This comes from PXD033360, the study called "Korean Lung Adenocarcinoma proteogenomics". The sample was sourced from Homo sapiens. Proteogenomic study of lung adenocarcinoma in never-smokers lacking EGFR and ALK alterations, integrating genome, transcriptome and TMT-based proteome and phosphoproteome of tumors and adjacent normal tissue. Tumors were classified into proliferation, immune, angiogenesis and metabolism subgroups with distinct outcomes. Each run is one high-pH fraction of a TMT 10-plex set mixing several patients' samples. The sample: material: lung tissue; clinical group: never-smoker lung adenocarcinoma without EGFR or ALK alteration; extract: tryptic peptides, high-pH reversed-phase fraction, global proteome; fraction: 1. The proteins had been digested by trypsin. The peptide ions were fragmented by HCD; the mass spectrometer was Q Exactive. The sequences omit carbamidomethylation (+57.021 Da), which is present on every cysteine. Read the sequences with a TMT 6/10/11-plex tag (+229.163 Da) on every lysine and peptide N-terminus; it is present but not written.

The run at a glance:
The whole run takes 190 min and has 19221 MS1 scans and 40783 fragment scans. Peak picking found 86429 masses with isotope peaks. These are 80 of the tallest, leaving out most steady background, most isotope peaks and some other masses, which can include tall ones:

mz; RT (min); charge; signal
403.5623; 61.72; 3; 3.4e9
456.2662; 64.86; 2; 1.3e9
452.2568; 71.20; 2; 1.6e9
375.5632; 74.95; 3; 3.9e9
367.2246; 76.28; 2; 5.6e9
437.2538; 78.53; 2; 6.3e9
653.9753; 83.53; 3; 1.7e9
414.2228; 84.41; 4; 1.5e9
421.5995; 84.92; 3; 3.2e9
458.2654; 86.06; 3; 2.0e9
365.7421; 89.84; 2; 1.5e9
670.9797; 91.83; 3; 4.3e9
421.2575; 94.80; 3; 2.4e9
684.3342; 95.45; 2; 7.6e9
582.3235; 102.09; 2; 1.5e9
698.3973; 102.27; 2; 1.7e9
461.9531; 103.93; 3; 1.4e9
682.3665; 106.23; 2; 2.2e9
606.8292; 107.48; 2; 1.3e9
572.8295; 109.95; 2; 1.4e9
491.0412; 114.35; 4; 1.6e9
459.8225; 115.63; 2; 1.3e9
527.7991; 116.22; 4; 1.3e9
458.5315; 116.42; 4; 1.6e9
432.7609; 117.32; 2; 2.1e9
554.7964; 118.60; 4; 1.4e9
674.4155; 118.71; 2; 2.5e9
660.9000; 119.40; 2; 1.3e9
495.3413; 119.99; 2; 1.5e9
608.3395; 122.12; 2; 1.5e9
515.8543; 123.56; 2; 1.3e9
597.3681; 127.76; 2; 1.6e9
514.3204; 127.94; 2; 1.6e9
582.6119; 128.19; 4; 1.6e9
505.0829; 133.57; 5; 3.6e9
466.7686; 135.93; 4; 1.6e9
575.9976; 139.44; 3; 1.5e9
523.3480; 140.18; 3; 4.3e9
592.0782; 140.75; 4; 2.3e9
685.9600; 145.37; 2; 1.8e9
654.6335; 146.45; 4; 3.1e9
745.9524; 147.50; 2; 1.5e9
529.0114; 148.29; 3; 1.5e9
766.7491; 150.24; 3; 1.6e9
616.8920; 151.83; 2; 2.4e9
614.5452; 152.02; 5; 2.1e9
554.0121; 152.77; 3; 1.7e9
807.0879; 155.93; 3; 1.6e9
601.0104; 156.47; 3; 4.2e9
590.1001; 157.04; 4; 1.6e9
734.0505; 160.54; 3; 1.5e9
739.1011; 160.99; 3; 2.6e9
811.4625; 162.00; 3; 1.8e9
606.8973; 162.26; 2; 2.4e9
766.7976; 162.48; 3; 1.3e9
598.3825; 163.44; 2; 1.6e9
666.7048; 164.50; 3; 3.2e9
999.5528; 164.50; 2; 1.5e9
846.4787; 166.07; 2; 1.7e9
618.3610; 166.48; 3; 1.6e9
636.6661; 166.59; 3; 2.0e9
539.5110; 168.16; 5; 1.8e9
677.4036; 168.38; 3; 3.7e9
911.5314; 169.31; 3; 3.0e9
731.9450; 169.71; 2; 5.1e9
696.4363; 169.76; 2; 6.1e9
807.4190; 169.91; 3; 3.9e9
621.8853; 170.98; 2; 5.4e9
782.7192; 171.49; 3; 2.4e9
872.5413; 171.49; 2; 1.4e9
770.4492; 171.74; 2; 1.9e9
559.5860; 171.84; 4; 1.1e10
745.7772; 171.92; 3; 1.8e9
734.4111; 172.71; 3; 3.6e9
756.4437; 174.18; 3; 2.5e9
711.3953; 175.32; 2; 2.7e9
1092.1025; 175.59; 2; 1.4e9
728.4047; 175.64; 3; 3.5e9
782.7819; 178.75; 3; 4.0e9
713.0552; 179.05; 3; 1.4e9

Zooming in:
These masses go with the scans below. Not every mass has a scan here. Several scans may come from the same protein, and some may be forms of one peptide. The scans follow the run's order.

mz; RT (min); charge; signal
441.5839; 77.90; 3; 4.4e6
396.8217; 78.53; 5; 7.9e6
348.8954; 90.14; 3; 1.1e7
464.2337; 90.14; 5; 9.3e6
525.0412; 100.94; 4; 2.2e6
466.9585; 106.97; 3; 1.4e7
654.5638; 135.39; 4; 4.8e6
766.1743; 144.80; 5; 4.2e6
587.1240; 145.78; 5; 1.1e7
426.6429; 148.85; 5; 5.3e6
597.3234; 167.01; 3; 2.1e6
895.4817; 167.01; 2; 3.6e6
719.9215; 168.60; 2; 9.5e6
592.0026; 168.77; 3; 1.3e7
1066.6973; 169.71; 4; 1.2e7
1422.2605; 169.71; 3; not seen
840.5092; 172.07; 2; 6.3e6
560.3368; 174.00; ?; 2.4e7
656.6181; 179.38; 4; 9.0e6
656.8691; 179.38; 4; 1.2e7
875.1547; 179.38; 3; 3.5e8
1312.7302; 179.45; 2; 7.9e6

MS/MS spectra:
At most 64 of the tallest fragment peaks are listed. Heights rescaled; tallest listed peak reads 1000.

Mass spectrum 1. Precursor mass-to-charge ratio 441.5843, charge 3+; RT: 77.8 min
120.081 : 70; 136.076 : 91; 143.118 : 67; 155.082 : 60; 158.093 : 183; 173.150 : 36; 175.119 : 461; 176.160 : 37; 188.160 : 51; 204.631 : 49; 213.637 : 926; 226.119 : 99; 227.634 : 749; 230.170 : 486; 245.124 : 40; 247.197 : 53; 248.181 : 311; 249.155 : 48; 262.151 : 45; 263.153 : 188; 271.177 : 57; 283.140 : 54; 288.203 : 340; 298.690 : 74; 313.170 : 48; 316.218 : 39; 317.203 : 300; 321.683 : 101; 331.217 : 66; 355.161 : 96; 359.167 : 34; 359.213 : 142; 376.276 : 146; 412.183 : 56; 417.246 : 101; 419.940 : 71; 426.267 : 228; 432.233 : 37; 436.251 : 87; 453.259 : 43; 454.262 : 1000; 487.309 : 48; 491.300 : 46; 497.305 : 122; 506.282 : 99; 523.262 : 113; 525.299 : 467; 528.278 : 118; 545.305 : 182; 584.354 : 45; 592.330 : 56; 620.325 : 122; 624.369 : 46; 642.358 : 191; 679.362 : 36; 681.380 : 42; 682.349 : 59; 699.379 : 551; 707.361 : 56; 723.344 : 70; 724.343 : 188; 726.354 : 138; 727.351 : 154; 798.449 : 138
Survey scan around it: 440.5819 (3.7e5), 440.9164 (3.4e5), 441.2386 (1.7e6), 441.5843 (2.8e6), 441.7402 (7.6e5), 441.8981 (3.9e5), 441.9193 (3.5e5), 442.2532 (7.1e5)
Possible peptides: {"SHAVGPQEIR": "confident, 99%"}
Fragment ions: 175.119: y1, 288.203: y2, 417.246: y3, 545.305: y4, 642.358: y5, 321.683: y5++, 699.379: y6, 798.449: y7, 317.203: b1, 454.262: b2, 227.634: b2++, 525.299: b3, 263.153: b3++, 624.369: b4, 158.093: y1-NH3, 271.177: y2-NH3, 528.278: y4-NH3, 313.170: y5-NH3++, 682.349: y6-NH3, 436.251: b2-H2O, 426.267: a2, 497.305: a3, 155.082: int GP, 226.119: int PQ, 283.140: int GPQ, 355.161: int PQE, 412.183: int GPQE, 230.170: tag ion

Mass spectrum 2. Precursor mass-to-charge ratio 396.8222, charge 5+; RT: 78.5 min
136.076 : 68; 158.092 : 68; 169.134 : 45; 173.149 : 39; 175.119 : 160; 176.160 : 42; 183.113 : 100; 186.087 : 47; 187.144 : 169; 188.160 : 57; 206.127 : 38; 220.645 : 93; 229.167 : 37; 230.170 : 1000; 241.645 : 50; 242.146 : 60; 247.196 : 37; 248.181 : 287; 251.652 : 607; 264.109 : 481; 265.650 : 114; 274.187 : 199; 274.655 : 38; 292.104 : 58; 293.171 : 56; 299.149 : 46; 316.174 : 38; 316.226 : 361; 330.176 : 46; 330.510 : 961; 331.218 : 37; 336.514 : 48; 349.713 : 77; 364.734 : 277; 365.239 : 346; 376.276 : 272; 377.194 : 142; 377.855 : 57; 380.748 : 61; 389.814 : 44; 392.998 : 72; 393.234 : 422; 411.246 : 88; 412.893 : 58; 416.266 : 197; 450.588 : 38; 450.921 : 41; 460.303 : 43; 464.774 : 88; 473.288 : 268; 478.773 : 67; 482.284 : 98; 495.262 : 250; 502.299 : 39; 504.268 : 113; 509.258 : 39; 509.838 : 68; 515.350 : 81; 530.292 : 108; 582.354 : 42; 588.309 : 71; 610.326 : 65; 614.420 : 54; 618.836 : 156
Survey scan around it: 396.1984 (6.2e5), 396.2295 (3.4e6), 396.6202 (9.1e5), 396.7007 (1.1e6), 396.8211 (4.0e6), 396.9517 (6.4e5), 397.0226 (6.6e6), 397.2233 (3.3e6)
Possible peptides: {"YHTIN[Ammonia-loss]GHNAEVRK": "tentative, 40%", "YHTINGHN[Ammonia-loss]AEVRK": "doubtful, 30%", "another sequence or form": "doubtful, 30%"}
Fragment ions for the first candidate: 376.276: y1, 316.226: y3++, 380.748: y4++, 416.266: y5++, 473.288: y6++, 618.836: y9++, 412.893: y9+++, 450.588: y10+++, 393.234: b1, 530.292: b2, 265.650: b2++, 316.174: b3++, 515.350: y2-NH3, 614.420: y3-NH3, 464.774: y6-NH3++, 610.326: y9-NH3++, 509.258: b7-H2O++, 365.239: a1, 502.299: a2, 292.104: int N[Ammonia-loss]GH, 136.076: imm. Y, 230.170: tag ion, 450.921: y10+++ isotope

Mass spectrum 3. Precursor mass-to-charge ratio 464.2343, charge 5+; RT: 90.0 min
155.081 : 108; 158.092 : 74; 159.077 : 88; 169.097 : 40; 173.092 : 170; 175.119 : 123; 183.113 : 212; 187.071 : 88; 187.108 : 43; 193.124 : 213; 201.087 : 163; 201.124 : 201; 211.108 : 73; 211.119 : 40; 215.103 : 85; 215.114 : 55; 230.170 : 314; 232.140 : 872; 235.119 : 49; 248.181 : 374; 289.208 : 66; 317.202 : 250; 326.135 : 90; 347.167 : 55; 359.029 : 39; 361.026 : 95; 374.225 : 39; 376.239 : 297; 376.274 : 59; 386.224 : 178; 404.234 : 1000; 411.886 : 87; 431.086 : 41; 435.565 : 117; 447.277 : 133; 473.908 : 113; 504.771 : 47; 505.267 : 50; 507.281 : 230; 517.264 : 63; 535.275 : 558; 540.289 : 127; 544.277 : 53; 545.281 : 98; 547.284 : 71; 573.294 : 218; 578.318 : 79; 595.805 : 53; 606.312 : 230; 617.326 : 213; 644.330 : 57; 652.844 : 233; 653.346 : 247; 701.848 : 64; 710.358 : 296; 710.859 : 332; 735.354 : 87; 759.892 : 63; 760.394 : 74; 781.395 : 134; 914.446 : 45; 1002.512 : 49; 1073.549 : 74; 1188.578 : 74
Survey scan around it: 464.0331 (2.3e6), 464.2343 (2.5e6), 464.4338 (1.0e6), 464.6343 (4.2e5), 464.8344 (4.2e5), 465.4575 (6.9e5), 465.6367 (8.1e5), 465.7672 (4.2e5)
Possible peptides: {"SSMAEVDAAM[Oxidation]AARPHSIDGR": "fairly confident, 90%"}
Fragment ions: 175.119: y1, 232.140: y2, 347.167: y3, 547.284: y5, 781.395: y7, 504.771: y9++, 540.289: y10++, 317.202: b1, 404.234: b2, 535.275: b3, 606.312: b4, 735.354: b5, 158.092: y1-NH3, 215.114: y2-NH3, 386.224: b2-H2O, 517.264: b3-H2O, 289.208: a1, 376.239: a2, 507.281: a3, 578.318: a4, 159.077: int DA-CO, 173.092: int AE-CO, 183.113: int SI-H2O, 187.071: int DA, 187.108: int VD-CO, 201.087: int AE, 201.124: int SI, 215.103: int VD, 235.119: int PH, 230.170: tag ion

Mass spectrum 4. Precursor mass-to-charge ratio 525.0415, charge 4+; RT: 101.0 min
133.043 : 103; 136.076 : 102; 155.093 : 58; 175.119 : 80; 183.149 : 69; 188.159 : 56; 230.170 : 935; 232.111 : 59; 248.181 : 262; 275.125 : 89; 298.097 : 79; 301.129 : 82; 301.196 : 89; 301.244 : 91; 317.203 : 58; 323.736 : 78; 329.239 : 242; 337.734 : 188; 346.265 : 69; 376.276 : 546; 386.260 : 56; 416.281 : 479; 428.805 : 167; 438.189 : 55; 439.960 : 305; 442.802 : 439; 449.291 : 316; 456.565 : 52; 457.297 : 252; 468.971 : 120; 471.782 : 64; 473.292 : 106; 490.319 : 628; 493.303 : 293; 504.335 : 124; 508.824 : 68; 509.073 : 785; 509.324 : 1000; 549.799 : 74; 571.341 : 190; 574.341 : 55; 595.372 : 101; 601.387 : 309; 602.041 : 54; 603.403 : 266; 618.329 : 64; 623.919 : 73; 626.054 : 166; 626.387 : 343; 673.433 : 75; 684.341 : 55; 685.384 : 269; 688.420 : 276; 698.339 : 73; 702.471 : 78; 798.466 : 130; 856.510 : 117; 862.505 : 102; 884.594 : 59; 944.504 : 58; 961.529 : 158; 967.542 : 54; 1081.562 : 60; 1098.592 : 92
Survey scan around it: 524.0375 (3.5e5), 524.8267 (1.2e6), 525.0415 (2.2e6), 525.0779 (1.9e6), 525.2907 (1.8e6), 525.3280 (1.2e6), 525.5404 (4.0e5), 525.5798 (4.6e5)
Possible peptides: {"VQNNLYHHCVINK": "confident, 99%"}
Fragment ions: 376.276: y1, 490.319: y2, 603.403: y3, 702.471: y4, 862.505: y5, 329.239: b1, 457.297: b2, 571.341: b3, 685.384: b4, 798.466: b5, 961.529: b6, 1098.592: b7, 549.799: b7++, 618.329: b8++, 698.339: b9++, 473.292: y2-NH3, 944.504: b6-NH3, 1081.562: b7-NH3, 301.244: a1, 438.189: int YHH, 133.043: imm. C(cam), 136.076: imm. Y, 230.170: tag ion

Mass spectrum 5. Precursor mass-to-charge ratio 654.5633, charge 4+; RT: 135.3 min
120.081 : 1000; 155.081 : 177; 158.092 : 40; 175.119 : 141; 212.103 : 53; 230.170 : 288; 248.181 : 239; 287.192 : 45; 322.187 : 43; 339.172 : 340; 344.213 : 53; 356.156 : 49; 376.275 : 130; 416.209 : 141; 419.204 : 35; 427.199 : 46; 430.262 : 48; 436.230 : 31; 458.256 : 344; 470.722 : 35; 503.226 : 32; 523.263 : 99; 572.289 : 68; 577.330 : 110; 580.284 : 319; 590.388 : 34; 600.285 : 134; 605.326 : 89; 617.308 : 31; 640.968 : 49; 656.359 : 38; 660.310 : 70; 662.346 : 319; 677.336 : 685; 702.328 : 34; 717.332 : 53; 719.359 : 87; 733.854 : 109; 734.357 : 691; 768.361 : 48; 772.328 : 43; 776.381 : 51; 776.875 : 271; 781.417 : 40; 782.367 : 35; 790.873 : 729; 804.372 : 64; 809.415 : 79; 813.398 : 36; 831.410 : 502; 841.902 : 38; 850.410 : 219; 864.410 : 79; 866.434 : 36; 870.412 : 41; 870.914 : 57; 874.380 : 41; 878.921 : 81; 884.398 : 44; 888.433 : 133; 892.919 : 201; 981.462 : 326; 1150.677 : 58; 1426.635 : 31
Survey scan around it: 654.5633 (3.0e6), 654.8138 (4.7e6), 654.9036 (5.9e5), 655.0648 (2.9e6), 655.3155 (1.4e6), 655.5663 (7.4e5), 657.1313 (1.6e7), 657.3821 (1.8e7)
Possible peptides: {"GGNFGFGDSR[Methyl]GGGGNFGPGPGSNFR": "leaning, 80%", "another sequence or form": "doubtful, 20%"}
Fragment ions: 175.119: y1, 322.187: y2, 436.230: y3, 523.263: y4, 580.284: y5, 677.336: y6, 339.172: y6++, 734.357: y7, 831.410: y8, 416.209: y8++, 888.433: y9, 287.192: b1, 344.213: b2, 458.256: b3, 605.326: b4, 662.346: b5, 809.415: b6, 866.434: b7, 981.462: b8, 733.854: b14++, 790.873: b15++, 864.410: b16++, 892.919: b17++, 158.092: y1-NH3, 419.204: y3-NH3, 660.310: y6-NH3, 717.332: y7-NH3, 813.398: y8-H2O, 782.367: b15-NH3++, 884.398: b17-NH3++, 430.262: a3, 577.330: a4, 781.417: a6, 155.081: int GP, 212.103: int GPG, 356.156: int PGSN, 503.226: int PGSNF, 120.081: imm. F, 230.170: tag ion

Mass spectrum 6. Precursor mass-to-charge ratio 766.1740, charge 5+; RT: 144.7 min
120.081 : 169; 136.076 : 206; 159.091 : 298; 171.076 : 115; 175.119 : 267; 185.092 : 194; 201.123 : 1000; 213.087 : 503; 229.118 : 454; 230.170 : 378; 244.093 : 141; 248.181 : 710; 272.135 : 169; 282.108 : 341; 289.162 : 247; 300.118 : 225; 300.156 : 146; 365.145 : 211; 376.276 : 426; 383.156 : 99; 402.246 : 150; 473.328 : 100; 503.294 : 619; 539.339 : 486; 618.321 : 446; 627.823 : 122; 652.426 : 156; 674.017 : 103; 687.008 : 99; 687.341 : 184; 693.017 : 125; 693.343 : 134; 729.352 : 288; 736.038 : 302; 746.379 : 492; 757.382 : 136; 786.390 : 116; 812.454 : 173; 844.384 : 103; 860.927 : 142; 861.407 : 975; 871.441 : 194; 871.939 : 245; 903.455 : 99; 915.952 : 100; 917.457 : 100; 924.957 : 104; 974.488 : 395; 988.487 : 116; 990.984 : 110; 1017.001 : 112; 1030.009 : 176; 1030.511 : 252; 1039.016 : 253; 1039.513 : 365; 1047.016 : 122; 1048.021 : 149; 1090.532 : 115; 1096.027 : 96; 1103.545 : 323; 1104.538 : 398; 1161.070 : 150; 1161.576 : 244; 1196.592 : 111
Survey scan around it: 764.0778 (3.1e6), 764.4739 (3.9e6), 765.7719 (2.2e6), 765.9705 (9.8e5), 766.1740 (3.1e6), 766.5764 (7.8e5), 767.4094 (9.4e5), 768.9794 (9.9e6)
Possible peptides: {"DIASTPHELYRNDYATMLPDSTEIDQDTINR at M+3": "fairly confident, 90%"}
Fragment ions: 175.119: y1, 289.162: y2, 402.246: y3, 503.294: y4, 618.321: y5, 746.379: y6, 861.407: y7, 974.488: y8, 1103.545: y9, 871.441: b13++, 988.487: b15++, 1039.016: b16++, 693.017: b16+++, 1104.538: b17++, 1161.070: b18++, 272.135: y2-NH3, 729.352: y6-NH3, 844.384: y7-NH3, 1030.009: b16-H2O++, 1030.511: b16-NH3++, 1096.027: b17-NH3++, 185.092: int PD-CO, 201.123: int ID-CO, 213.087: int PD, 229.118: int ID, 244.093: int DQ, 282.108: int PDS-H2O, 300.118: int PDS, 136.076: imm. Y, 230.170: tag ion, 871.939: b13++ isotope, 1039.513: b16++ isotope, 1161.576: b18++ isotope

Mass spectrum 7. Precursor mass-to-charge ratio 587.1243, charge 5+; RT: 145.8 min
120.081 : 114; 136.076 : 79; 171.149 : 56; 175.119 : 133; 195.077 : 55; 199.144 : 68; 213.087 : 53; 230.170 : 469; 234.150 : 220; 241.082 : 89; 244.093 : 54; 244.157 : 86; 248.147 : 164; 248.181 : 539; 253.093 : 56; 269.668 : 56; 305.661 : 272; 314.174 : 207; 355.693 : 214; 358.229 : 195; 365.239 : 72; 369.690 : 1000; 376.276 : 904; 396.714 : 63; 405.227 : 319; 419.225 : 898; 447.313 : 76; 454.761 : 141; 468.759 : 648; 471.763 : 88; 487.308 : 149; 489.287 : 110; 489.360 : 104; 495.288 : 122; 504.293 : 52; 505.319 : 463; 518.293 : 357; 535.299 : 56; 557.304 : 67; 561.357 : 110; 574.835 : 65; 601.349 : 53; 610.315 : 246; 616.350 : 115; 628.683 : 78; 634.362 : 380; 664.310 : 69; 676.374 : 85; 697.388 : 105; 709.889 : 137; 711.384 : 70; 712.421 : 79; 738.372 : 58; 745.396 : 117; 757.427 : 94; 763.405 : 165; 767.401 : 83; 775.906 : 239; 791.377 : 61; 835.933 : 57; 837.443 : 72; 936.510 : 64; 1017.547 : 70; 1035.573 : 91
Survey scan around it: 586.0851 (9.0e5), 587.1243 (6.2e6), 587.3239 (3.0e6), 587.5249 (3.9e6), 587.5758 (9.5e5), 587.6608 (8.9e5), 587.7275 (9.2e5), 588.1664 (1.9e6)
Possible peptides: {"AGHDQVVVLLHDVRDVSVEEEK": "confident, 99%"}
Fragment ions: 376.276: y1, 505.319: y2, 634.362: y3, 763.405: y4, 709.889: y10++, 767.401: y11++, 835.933: y12++, 358.229: b2, 495.288: b3, 248.147: b3++, 610.315: b4, 305.661: b4++, 738.372: b5, 369.690: b5++, 837.443: b6, 419.225: b6++, 936.510: b7, 468.759: b7++, 1035.573: b8, 518.293: b8++, 574.835: b9++, 757.427: b12++, 628.683: b15+++, 487.308: y2-H2O, 244.157: y2-H2O++, 616.350: y3-H2O, 745.396: y4-H2O, 171.149: int VV-CO, 199.144: int VV, 244.093: int DQ, 253.093: int HD, 230.170: tag ion

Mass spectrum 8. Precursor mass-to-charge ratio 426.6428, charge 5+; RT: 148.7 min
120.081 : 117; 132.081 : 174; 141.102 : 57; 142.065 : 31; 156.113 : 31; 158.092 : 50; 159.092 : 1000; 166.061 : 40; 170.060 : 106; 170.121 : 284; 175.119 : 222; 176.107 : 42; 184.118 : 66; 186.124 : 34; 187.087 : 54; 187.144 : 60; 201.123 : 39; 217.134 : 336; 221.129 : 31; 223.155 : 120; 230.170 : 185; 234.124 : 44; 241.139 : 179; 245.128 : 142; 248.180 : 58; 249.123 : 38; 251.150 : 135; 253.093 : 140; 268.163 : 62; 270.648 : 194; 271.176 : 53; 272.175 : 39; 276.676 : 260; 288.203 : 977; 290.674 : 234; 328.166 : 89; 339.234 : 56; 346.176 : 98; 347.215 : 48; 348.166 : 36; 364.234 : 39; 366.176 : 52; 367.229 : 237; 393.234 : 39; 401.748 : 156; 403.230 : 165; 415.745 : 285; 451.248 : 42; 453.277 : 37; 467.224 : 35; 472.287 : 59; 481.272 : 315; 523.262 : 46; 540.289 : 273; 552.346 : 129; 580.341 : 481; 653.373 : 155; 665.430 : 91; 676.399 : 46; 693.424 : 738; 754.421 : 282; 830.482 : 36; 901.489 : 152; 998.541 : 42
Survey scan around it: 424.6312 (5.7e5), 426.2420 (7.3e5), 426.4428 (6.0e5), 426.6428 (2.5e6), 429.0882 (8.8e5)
Possible peptides: {"HNVLHLWPFTIHDLR at M+2": "confident, 99%"}
Fragment ions: 175.119: y1, 288.203: y2, 403.230: y3, 540.289: y4, 270.648: y4++, 653.373: y5, 754.421: y6, 901.489: y7, 451.248: y7++, 998.541: y8, 367.229: b1, 184.118: b1++, 481.272: b2, 241.139: b2++, 580.341: b3, 290.674: b3++, 693.424: b4, 347.215: b4++, 830.482: b5, 415.745: b5++, 472.287: b6++, 158.092: y1-NH3, 271.176: y2-NH3, 523.262: y4-NH3, 676.399: b4-NH3, 339.234: a1, 453.277: a2, 552.346: a3, 665.430: a4, 217.134: int PF-CO, 221.129: int FT-CO, 223.155: int LH-CO, 245.128: int PF, 249.123: int FT, 251.150: int LH, 253.093: int HD, 328.166: int PFT-H2O, 346.176: int PFT, 364.234: int LHL, 366.176: int IHD, 467.224: int TIHD, 120.081: imm. F, 159.092: imm. W, 230.170: tag ion

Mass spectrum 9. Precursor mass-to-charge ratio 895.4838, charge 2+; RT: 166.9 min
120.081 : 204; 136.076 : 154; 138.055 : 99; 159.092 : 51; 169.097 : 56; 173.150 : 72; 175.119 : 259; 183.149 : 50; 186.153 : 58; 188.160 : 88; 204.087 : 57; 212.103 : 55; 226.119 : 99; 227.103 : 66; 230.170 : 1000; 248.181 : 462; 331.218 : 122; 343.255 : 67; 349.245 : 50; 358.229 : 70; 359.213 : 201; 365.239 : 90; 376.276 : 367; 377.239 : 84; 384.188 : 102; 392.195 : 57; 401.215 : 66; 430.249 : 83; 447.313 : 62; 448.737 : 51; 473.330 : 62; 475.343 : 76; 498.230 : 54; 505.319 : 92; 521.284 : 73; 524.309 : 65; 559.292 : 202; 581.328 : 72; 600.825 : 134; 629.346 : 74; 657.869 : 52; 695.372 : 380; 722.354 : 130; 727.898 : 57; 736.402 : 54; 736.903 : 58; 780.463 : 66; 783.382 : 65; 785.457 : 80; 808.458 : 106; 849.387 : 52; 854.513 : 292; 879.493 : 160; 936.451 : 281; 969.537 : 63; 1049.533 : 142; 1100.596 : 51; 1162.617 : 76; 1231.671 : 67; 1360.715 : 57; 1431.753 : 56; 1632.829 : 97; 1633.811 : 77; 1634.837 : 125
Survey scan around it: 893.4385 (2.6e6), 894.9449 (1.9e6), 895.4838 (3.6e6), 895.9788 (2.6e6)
Possible peptides: {"EAEYVDLLLNPER": "confident, 99%"}
Fragment ions: 175.119: y1, 401.215: y3, 854.513: y7, 969.537: y8, 1231.671: y10, 1360.715: y11, 1431.753: y12, 359.213: b1, 430.249: b2, 559.292: b3, 722.354: b4, 936.451: b6, 1049.533: b7, 1162.617: b8, 384.188: y3-NH3, 498.230: y4-NH3, 331.218: a1, 136.076: imm. Y, 230.170: tag ion

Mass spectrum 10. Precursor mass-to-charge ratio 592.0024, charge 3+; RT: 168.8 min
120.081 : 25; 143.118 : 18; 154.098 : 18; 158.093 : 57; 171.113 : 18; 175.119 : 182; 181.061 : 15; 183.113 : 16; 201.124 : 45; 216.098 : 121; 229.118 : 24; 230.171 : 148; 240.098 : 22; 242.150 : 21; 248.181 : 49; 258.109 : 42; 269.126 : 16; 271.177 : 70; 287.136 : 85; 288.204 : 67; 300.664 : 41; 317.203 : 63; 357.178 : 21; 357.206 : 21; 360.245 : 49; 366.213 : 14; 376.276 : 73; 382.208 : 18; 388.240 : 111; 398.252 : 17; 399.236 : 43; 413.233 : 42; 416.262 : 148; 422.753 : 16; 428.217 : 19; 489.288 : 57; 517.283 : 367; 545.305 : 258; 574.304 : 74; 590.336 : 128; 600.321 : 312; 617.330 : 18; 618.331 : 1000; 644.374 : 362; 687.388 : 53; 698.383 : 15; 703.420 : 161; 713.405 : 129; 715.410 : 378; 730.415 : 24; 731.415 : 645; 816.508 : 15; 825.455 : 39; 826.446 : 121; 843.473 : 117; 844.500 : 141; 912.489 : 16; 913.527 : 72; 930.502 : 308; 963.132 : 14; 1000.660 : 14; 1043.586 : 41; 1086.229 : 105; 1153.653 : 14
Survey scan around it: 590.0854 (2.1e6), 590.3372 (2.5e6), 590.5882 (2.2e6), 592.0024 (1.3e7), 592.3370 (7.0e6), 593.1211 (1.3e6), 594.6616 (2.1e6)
Possible peptides: {"SAETLLSQAVEQLR": "confident, 99%"}
Fragment ions: 175.119: y1, 288.204: y2, 416.262: y3, 545.305: y4, 644.374: y5, 715.410: y6, 843.473: y7, 930.502: y8, 1043.586: y9, 317.203: b1, 388.240: b2, 517.283: b3, 618.331: b4, 731.415: b5, 844.500: b6, 158.093: y1-NH3, 271.177: y2-NH3, 398.252: y3-H2O, 399.236: y3-NH3, 698.383: y6-NH3, 825.455: y7-H2O, 826.446: y7-NH3, 413.233: y7-H2O++, 912.489: y8-H2O, 600.321: b4-H2O, 713.405: b5-H2O, 913.527: b7-H2O, 360.245: a2, 489.288: a3, 590.336: a4, 703.420: a5, 816.508: a6, 143.118: int AV-CO, 171.113: int AV, 183.113: int LS-H2O, 201.124: int LS, 216.098: int SQ, 229.118: int VE, 240.098: int EQ-H2O, 242.150: int QL, 258.109: int EQ, 269.126: int SQA-H2O, 287.136: int SQA, 357.178: int VEQ, 428.217: int QAVE, 230.171: tag ion

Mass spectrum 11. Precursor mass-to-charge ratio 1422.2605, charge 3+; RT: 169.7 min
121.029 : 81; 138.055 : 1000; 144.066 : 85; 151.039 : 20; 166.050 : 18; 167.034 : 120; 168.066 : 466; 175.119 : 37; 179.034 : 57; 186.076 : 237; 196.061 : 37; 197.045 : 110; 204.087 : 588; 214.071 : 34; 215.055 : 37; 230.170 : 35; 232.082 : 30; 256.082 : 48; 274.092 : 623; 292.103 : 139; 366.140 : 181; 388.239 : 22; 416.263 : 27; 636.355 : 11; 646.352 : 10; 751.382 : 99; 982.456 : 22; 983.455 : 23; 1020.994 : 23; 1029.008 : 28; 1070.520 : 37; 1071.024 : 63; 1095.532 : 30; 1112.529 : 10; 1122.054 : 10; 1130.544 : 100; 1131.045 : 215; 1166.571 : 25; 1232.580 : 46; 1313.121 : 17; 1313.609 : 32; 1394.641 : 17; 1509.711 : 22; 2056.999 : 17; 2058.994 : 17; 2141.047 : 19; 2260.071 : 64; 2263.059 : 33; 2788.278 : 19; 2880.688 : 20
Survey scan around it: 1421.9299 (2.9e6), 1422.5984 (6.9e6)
Possible peptides: {"GTFTDCALANMTEQIR, glycosylated (about 2206 Da of glycan, composition uncertain), taking the precursor as the M+2 isotope peak": "fairly confident, 90%"}
Fragment ions: 175.119: y1, 416.263: y3, 646.352: y5, 388.239: b2, 636.355: b4, 751.382: b5, 982.456: b7, 1095.532: b8, 1166.571: b9, 138.055: oxonium HexNAc fragment, 144.066: oxonium HexNAc fragment, 168.066: oxonium HexNAc-2H2O, 186.076: oxonium HexNAc-H2O, 204.087: oxonium HexNAc, 274.092: oxonium NeuAc-H2O, 292.103: oxonium NeuAc, 366.140: oxonium HexHexNAc, 1029.008: Y0++, 1130.544: Y1++, 2056.999: Y0, 2260.071: Y1, 230.170: tag ion, 983.455: b7 isotope, 1131.045: Y1++ isotope

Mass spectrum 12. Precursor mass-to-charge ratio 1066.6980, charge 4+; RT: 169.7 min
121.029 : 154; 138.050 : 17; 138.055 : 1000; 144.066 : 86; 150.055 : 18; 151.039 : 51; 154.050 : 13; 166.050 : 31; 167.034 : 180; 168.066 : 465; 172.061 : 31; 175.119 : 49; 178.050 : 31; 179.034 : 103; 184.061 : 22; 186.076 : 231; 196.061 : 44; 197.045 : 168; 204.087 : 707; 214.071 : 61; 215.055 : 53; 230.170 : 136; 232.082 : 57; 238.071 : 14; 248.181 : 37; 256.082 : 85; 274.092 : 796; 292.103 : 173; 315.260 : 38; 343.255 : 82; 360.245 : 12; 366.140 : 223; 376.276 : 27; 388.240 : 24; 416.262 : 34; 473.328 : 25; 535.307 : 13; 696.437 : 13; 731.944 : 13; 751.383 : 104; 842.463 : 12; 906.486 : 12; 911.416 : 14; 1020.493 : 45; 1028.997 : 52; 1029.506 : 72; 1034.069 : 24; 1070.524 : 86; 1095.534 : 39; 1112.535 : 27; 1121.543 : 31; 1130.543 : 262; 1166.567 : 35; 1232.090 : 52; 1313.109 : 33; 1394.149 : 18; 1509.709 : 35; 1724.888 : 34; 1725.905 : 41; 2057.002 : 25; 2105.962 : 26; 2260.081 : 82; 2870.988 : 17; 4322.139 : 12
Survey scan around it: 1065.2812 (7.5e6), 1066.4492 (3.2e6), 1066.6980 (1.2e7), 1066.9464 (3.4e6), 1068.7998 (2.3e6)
Possible peptides: {"GTFTDCALAN[Glycan:HexNAc4Hex5NeuAc2]MTEQIR at M+2": "fairly confident, 90%"}
Fragment ions: 175.119: y1, 416.262: y3, 388.240: b2, 535.307: b3, 751.383: b5, 911.416: b6, 1095.534: b8, 1166.567: b9, 360.245: a2, 138.055: oxonium HexNAc fragment, 144.066: oxonium HexNAc fragment, 168.066: oxonium HexNAc-2H2O, 186.076: oxonium HexNAc-H2O, 204.087: oxonium HexNAc, 274.092: oxonium NeuAc-H2O, 292.103: oxonium NeuAc, 366.140: oxonium HexHexNAc, 1028.997: Y0++, 1130.543: Y1++, 1232.090: Y2++, 1313.109: Y3++, 2057.002: Y0, 2260.081: Y1, 230.170: tag ion, 1029.506: Y0++ isotope

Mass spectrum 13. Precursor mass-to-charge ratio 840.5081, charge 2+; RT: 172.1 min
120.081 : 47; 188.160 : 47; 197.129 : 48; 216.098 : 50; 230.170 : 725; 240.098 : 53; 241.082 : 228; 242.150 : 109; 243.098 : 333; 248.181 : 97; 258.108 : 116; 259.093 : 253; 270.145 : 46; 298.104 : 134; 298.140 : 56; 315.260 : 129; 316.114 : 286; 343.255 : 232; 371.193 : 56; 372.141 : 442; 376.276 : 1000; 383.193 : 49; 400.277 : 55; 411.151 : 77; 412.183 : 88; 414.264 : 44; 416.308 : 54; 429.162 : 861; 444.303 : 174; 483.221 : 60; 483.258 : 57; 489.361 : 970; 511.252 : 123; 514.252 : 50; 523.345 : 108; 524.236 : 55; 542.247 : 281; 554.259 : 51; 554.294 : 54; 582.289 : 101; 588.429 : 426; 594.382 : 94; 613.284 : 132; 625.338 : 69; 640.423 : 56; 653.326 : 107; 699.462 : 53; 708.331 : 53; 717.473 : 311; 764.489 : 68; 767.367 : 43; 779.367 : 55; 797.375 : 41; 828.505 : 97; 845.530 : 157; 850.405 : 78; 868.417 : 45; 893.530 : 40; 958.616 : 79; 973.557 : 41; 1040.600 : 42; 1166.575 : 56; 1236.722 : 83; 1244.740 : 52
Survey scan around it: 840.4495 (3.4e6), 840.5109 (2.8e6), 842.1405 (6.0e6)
Possible peptides: {"LTPVFEGLAFK": "confident, 99%"}
Fragment ions: 376.276: y1, 523.345: y2, 594.382: y3, 764.489: y5, 893.530: y6, 1040.600: y7, 1236.722: y9, 343.255: b1, 444.303: b2, 640.423: b4, 973.557: b7, 315.260: a1, 416.308: a2, 242.150: int GLA, 371.193: int EGLA, 120.081: imm. F, 230.170: tag ion

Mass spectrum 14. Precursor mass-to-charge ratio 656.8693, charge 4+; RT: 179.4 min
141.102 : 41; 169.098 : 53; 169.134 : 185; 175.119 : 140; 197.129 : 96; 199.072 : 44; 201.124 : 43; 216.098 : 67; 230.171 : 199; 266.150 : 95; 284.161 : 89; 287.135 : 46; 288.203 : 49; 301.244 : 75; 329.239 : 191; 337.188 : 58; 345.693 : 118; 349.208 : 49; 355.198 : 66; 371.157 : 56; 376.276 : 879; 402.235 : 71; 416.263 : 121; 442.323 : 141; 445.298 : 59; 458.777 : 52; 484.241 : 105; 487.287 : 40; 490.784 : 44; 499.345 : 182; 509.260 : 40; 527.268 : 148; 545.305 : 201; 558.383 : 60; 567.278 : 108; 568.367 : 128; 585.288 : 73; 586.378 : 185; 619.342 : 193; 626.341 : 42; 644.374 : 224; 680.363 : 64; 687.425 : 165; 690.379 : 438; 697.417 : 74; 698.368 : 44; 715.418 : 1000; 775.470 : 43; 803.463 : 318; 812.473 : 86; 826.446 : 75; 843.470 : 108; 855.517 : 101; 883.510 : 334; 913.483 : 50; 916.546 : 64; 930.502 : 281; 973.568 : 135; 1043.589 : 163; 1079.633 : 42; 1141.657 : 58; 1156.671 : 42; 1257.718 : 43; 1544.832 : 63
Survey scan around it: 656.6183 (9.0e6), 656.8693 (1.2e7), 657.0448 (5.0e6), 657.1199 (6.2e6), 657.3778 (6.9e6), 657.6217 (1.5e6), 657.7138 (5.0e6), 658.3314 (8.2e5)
Possible peptides: {"VLGSEPAPVSAETLLSQAVEQLR at M+1": "confident, 99%"}
Fragment ions: 175.119: y1, 288.203: y2, 416.263: y3, 545.305: y4, 644.374: y5, 843.470: y7, 930.502: y8, 1043.589: y9, 1156.671: y10, 1257.718: y11, 1544.832: y14, 329.239: b1, 442.323: b2, 499.345: b3, 586.378: b4, 715.418: b5, 812.473: b6, 883.510: b7, 1079.633: b9, 826.446: y7-NH3, 913.483: y8-NH3, 568.367: b4-H2O, 301.244: a1, 558.383: a4, 687.425: a5, 855.517: a7, 141.102: int PA-CO, 169.098: int PA, 169.134: int PV-CO, 197.129: int PV, 201.124: int LS, 216.098: int SQ, 266.150: int PAP, 284.161: int PVS, 287.135: int SQA, 355.198: int APVS, 371.157: int GSEP, 484.241: int PVSAE, 585.288: int PVSAET, 230.171: tag ion

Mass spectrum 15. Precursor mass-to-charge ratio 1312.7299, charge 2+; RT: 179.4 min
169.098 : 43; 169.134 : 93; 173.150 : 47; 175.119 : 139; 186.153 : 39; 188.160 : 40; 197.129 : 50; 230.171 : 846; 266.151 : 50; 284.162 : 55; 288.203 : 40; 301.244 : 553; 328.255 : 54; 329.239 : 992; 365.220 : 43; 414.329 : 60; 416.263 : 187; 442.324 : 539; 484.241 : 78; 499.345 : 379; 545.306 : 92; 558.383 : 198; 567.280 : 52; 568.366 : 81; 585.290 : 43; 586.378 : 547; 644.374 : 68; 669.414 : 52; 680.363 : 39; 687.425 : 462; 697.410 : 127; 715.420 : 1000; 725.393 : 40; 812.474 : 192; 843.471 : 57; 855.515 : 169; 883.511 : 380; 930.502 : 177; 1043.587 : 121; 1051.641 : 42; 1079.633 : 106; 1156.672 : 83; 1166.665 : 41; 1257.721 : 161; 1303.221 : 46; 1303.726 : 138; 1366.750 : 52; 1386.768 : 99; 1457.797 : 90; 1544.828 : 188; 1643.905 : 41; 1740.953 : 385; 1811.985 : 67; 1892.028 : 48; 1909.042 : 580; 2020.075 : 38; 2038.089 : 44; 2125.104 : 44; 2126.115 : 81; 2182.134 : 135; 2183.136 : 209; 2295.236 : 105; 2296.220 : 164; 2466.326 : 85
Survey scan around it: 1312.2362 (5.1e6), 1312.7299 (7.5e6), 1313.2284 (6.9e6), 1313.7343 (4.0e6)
Possible peptides: {"VLGSEPAPVSAETLLSQAVEQLR at M+1": "confident, 99%"}
Fragment ions: 175.119: y1, 288.203: y2, 416.263: y3, 545.306: y4, 644.374: y5, 843.471: y7, 930.502: y8, 1043.587: y9, 1156.672: y10, 1257.721: y11, 1386.768: y12, 1457.797: y13, 1544.828: y14, 1643.905: y15, 1740.953: y16, 1811.985: y17, 2038.089: y19, 2125.104: y20, 2182.134: y21, 2295.236: y22, 329.239: b1, 442.324: b2, 499.345: b3, 586.378: b4, 715.420: b5, 812.474: b6, 883.511: b7, 1079.633: b9, 1166.665: b10, 1366.750: b12, 1909.042: b17, 2020.075: y19-H2O, 568.366: b4-H2O, 697.410: b5-H2O, 1892.028: b17-NH3, 301.244: a1, 414.329: a2, 558.383: a4, 687.425: a5, 855.515: a7, 1051.641: a9, 1303.221: parent-H2O++, 1303.726: parent-NH3++, 169.098: int PA, 169.134: int PV-CO, 197.129: int PV, 266.151: int PAP, 284.162: int PVS, 365.220: int PAPV, 484.241: int PVSAE, 585.290: int PVSAET, 230.171: tag ion, 2126.115: y20 isotope, 2183.136: y21 isotope, 2296.220: y22 isotope

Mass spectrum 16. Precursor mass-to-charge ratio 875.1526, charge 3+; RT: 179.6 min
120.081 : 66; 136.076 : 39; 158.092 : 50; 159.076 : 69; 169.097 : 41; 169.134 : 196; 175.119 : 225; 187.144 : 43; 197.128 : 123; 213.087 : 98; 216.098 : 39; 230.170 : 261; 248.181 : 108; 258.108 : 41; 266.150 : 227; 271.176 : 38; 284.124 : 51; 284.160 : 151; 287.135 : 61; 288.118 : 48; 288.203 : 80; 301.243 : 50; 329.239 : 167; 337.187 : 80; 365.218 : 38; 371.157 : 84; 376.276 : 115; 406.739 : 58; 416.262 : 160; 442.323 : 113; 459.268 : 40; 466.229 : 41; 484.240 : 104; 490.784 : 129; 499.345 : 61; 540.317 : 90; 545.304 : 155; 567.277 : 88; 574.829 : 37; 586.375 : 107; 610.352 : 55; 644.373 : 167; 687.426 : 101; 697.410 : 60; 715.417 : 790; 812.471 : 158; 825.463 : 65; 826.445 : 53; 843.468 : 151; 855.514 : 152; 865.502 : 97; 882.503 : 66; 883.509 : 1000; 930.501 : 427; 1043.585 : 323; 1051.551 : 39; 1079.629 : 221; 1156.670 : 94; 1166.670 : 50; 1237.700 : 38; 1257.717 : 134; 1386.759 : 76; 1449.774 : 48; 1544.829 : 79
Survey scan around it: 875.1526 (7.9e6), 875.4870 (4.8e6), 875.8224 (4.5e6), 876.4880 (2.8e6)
Compared with scan 10, this peptide measures about 849.45 Da heavier. The peaks in common include scan 10's y1, y2, y3, y4, y5, y7, y8 and y9. Shifted by that mass: that scan's b1 to 1166.670 (b10 here), b2 to 1237.700 (b11 here).
Possible peptides: {"VLGSEPAPVSAETLLSQAVEQLR": "fairly confident, 85%", "VLGSEPAPVSAETLLSAQVEQLR": "doubtful, 10%"}
Fragment ions for the first candidate: 175.119: y1, 288.203: y2, 416.262: y3, 545.304: y4, 644.373: y5, 843.468: y7, 930.501: y8, 1043.585: y9, 1156.670: y10, 1257.717: y11, 1386.759: y12, 1544.829: y14, 329.239: b1, 442.323: b2, 499.345: b3, 586.375: b4, 715.417: b5, 812.471: b6, 883.509: b7, 1079.629: b9, 1166.670: b10, 1237.700: b11, 158.092: y1-NH3, 271.176: y2-NH3, 825.463: y7-H2O, 826.445: y7-NH3, 697.410: b5-H2O, 865.502: b7-H2O, 1449.774: b13-H2O, 301.243: a1, 687.426: a5, 855.514: a7, 159.076: int SA, 169.097: int PA, 169.134: int PV-CO, 197.128: int PV, 216.098: int SQ, 258.108: int EQ, 266.150: int PAP, 284.160: int PVS, 287.135: int SQA, 288.118: int SAE, 365.218: int PAPV, 371.157: int GSEP, 484.240: int PVSAE, 230.170: tag ion

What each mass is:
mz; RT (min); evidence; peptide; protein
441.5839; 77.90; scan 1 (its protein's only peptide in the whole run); SHAVGPQEIR; DDX31 (rests on one peptide)
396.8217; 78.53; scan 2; YHTIN[Ammonia-loss]GHNAEVRK (only a guess); HNRNPA2B1, if the peptide is right
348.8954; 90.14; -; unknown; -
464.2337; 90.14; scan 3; SSMAEVDAAM[Oxidation]AARPHSIDGR; HNRNPA2B1
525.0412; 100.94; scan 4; VQNNLYHHCVINK; NUP160
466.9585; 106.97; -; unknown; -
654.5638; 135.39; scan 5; GGNFGFGDSR[Methyl]GGGGNFGPGPGSNFR (uncertain); HNRNPA2B1, if the peptide is right
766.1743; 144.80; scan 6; DIASTPHELYRNDYATMLPDSTEIDQDTINR at M+3; COL6A2
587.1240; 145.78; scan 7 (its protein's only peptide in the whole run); AGHDQVVVLLHDVRDVSVEEEK; CYBC1 (rests on one peptide)
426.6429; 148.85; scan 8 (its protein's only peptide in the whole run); HNVLHLWPFTIHDLR at M+2; MICAL1 (rests on one peptide)
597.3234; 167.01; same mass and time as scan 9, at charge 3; EAEYVDLLLNPER; ERO1A
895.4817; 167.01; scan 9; EAEYVDLLLNPER; ERO1A
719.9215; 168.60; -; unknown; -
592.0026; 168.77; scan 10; SAETLLSQAVEQLR; PLEKHO2
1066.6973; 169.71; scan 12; GTFTDCALAN[Glycan:HexNAc4Hex5NeuAc2]MTEQIR at M+2; COL6A2
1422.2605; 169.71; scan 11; GTFTDCALANMTEQIR plus an N-glycan near 2206 Da; its composition is open, taking the precursor as the M+2 isotope peak; COL6A2
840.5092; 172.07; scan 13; LTPVFEGLAFK; NUP160
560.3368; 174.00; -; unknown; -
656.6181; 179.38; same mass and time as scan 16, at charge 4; VLGSEPAPVSAETLLSQAVEQLR; PLEKHO2
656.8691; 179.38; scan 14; VLGSEPAPVSAETLLSQAVEQLR at M+1; PLEKHO2
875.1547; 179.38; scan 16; VLGSEPAPVSAETLLSQAVEQLR; PLEKHO2
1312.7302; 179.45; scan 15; VLGSEPAPVSAETLLSQAVEQLR at M+1; PLEKHO2

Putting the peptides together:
- Scans 4 and 13: 2 peptides of Nuclear pore complex protein Nup160 (NUP160, Q12769). These scans cover residues 1239-1249 and 1301-1313 of its 1436 residues.
- Scans 6, 11 and 12: 2 peptides of Collagen alpha-2(VI) chain (COL6A2, P12110). These scans cover residues 131-146 and 203-233 of its 1019 residues.
- Scans 10, 14, 15 and 16: 2 peptides of Pleckstrin homology domain-containing family O member 2 (PLEKHO2, Q8TD55). These scans cover residues 430-452 of its 490 residues.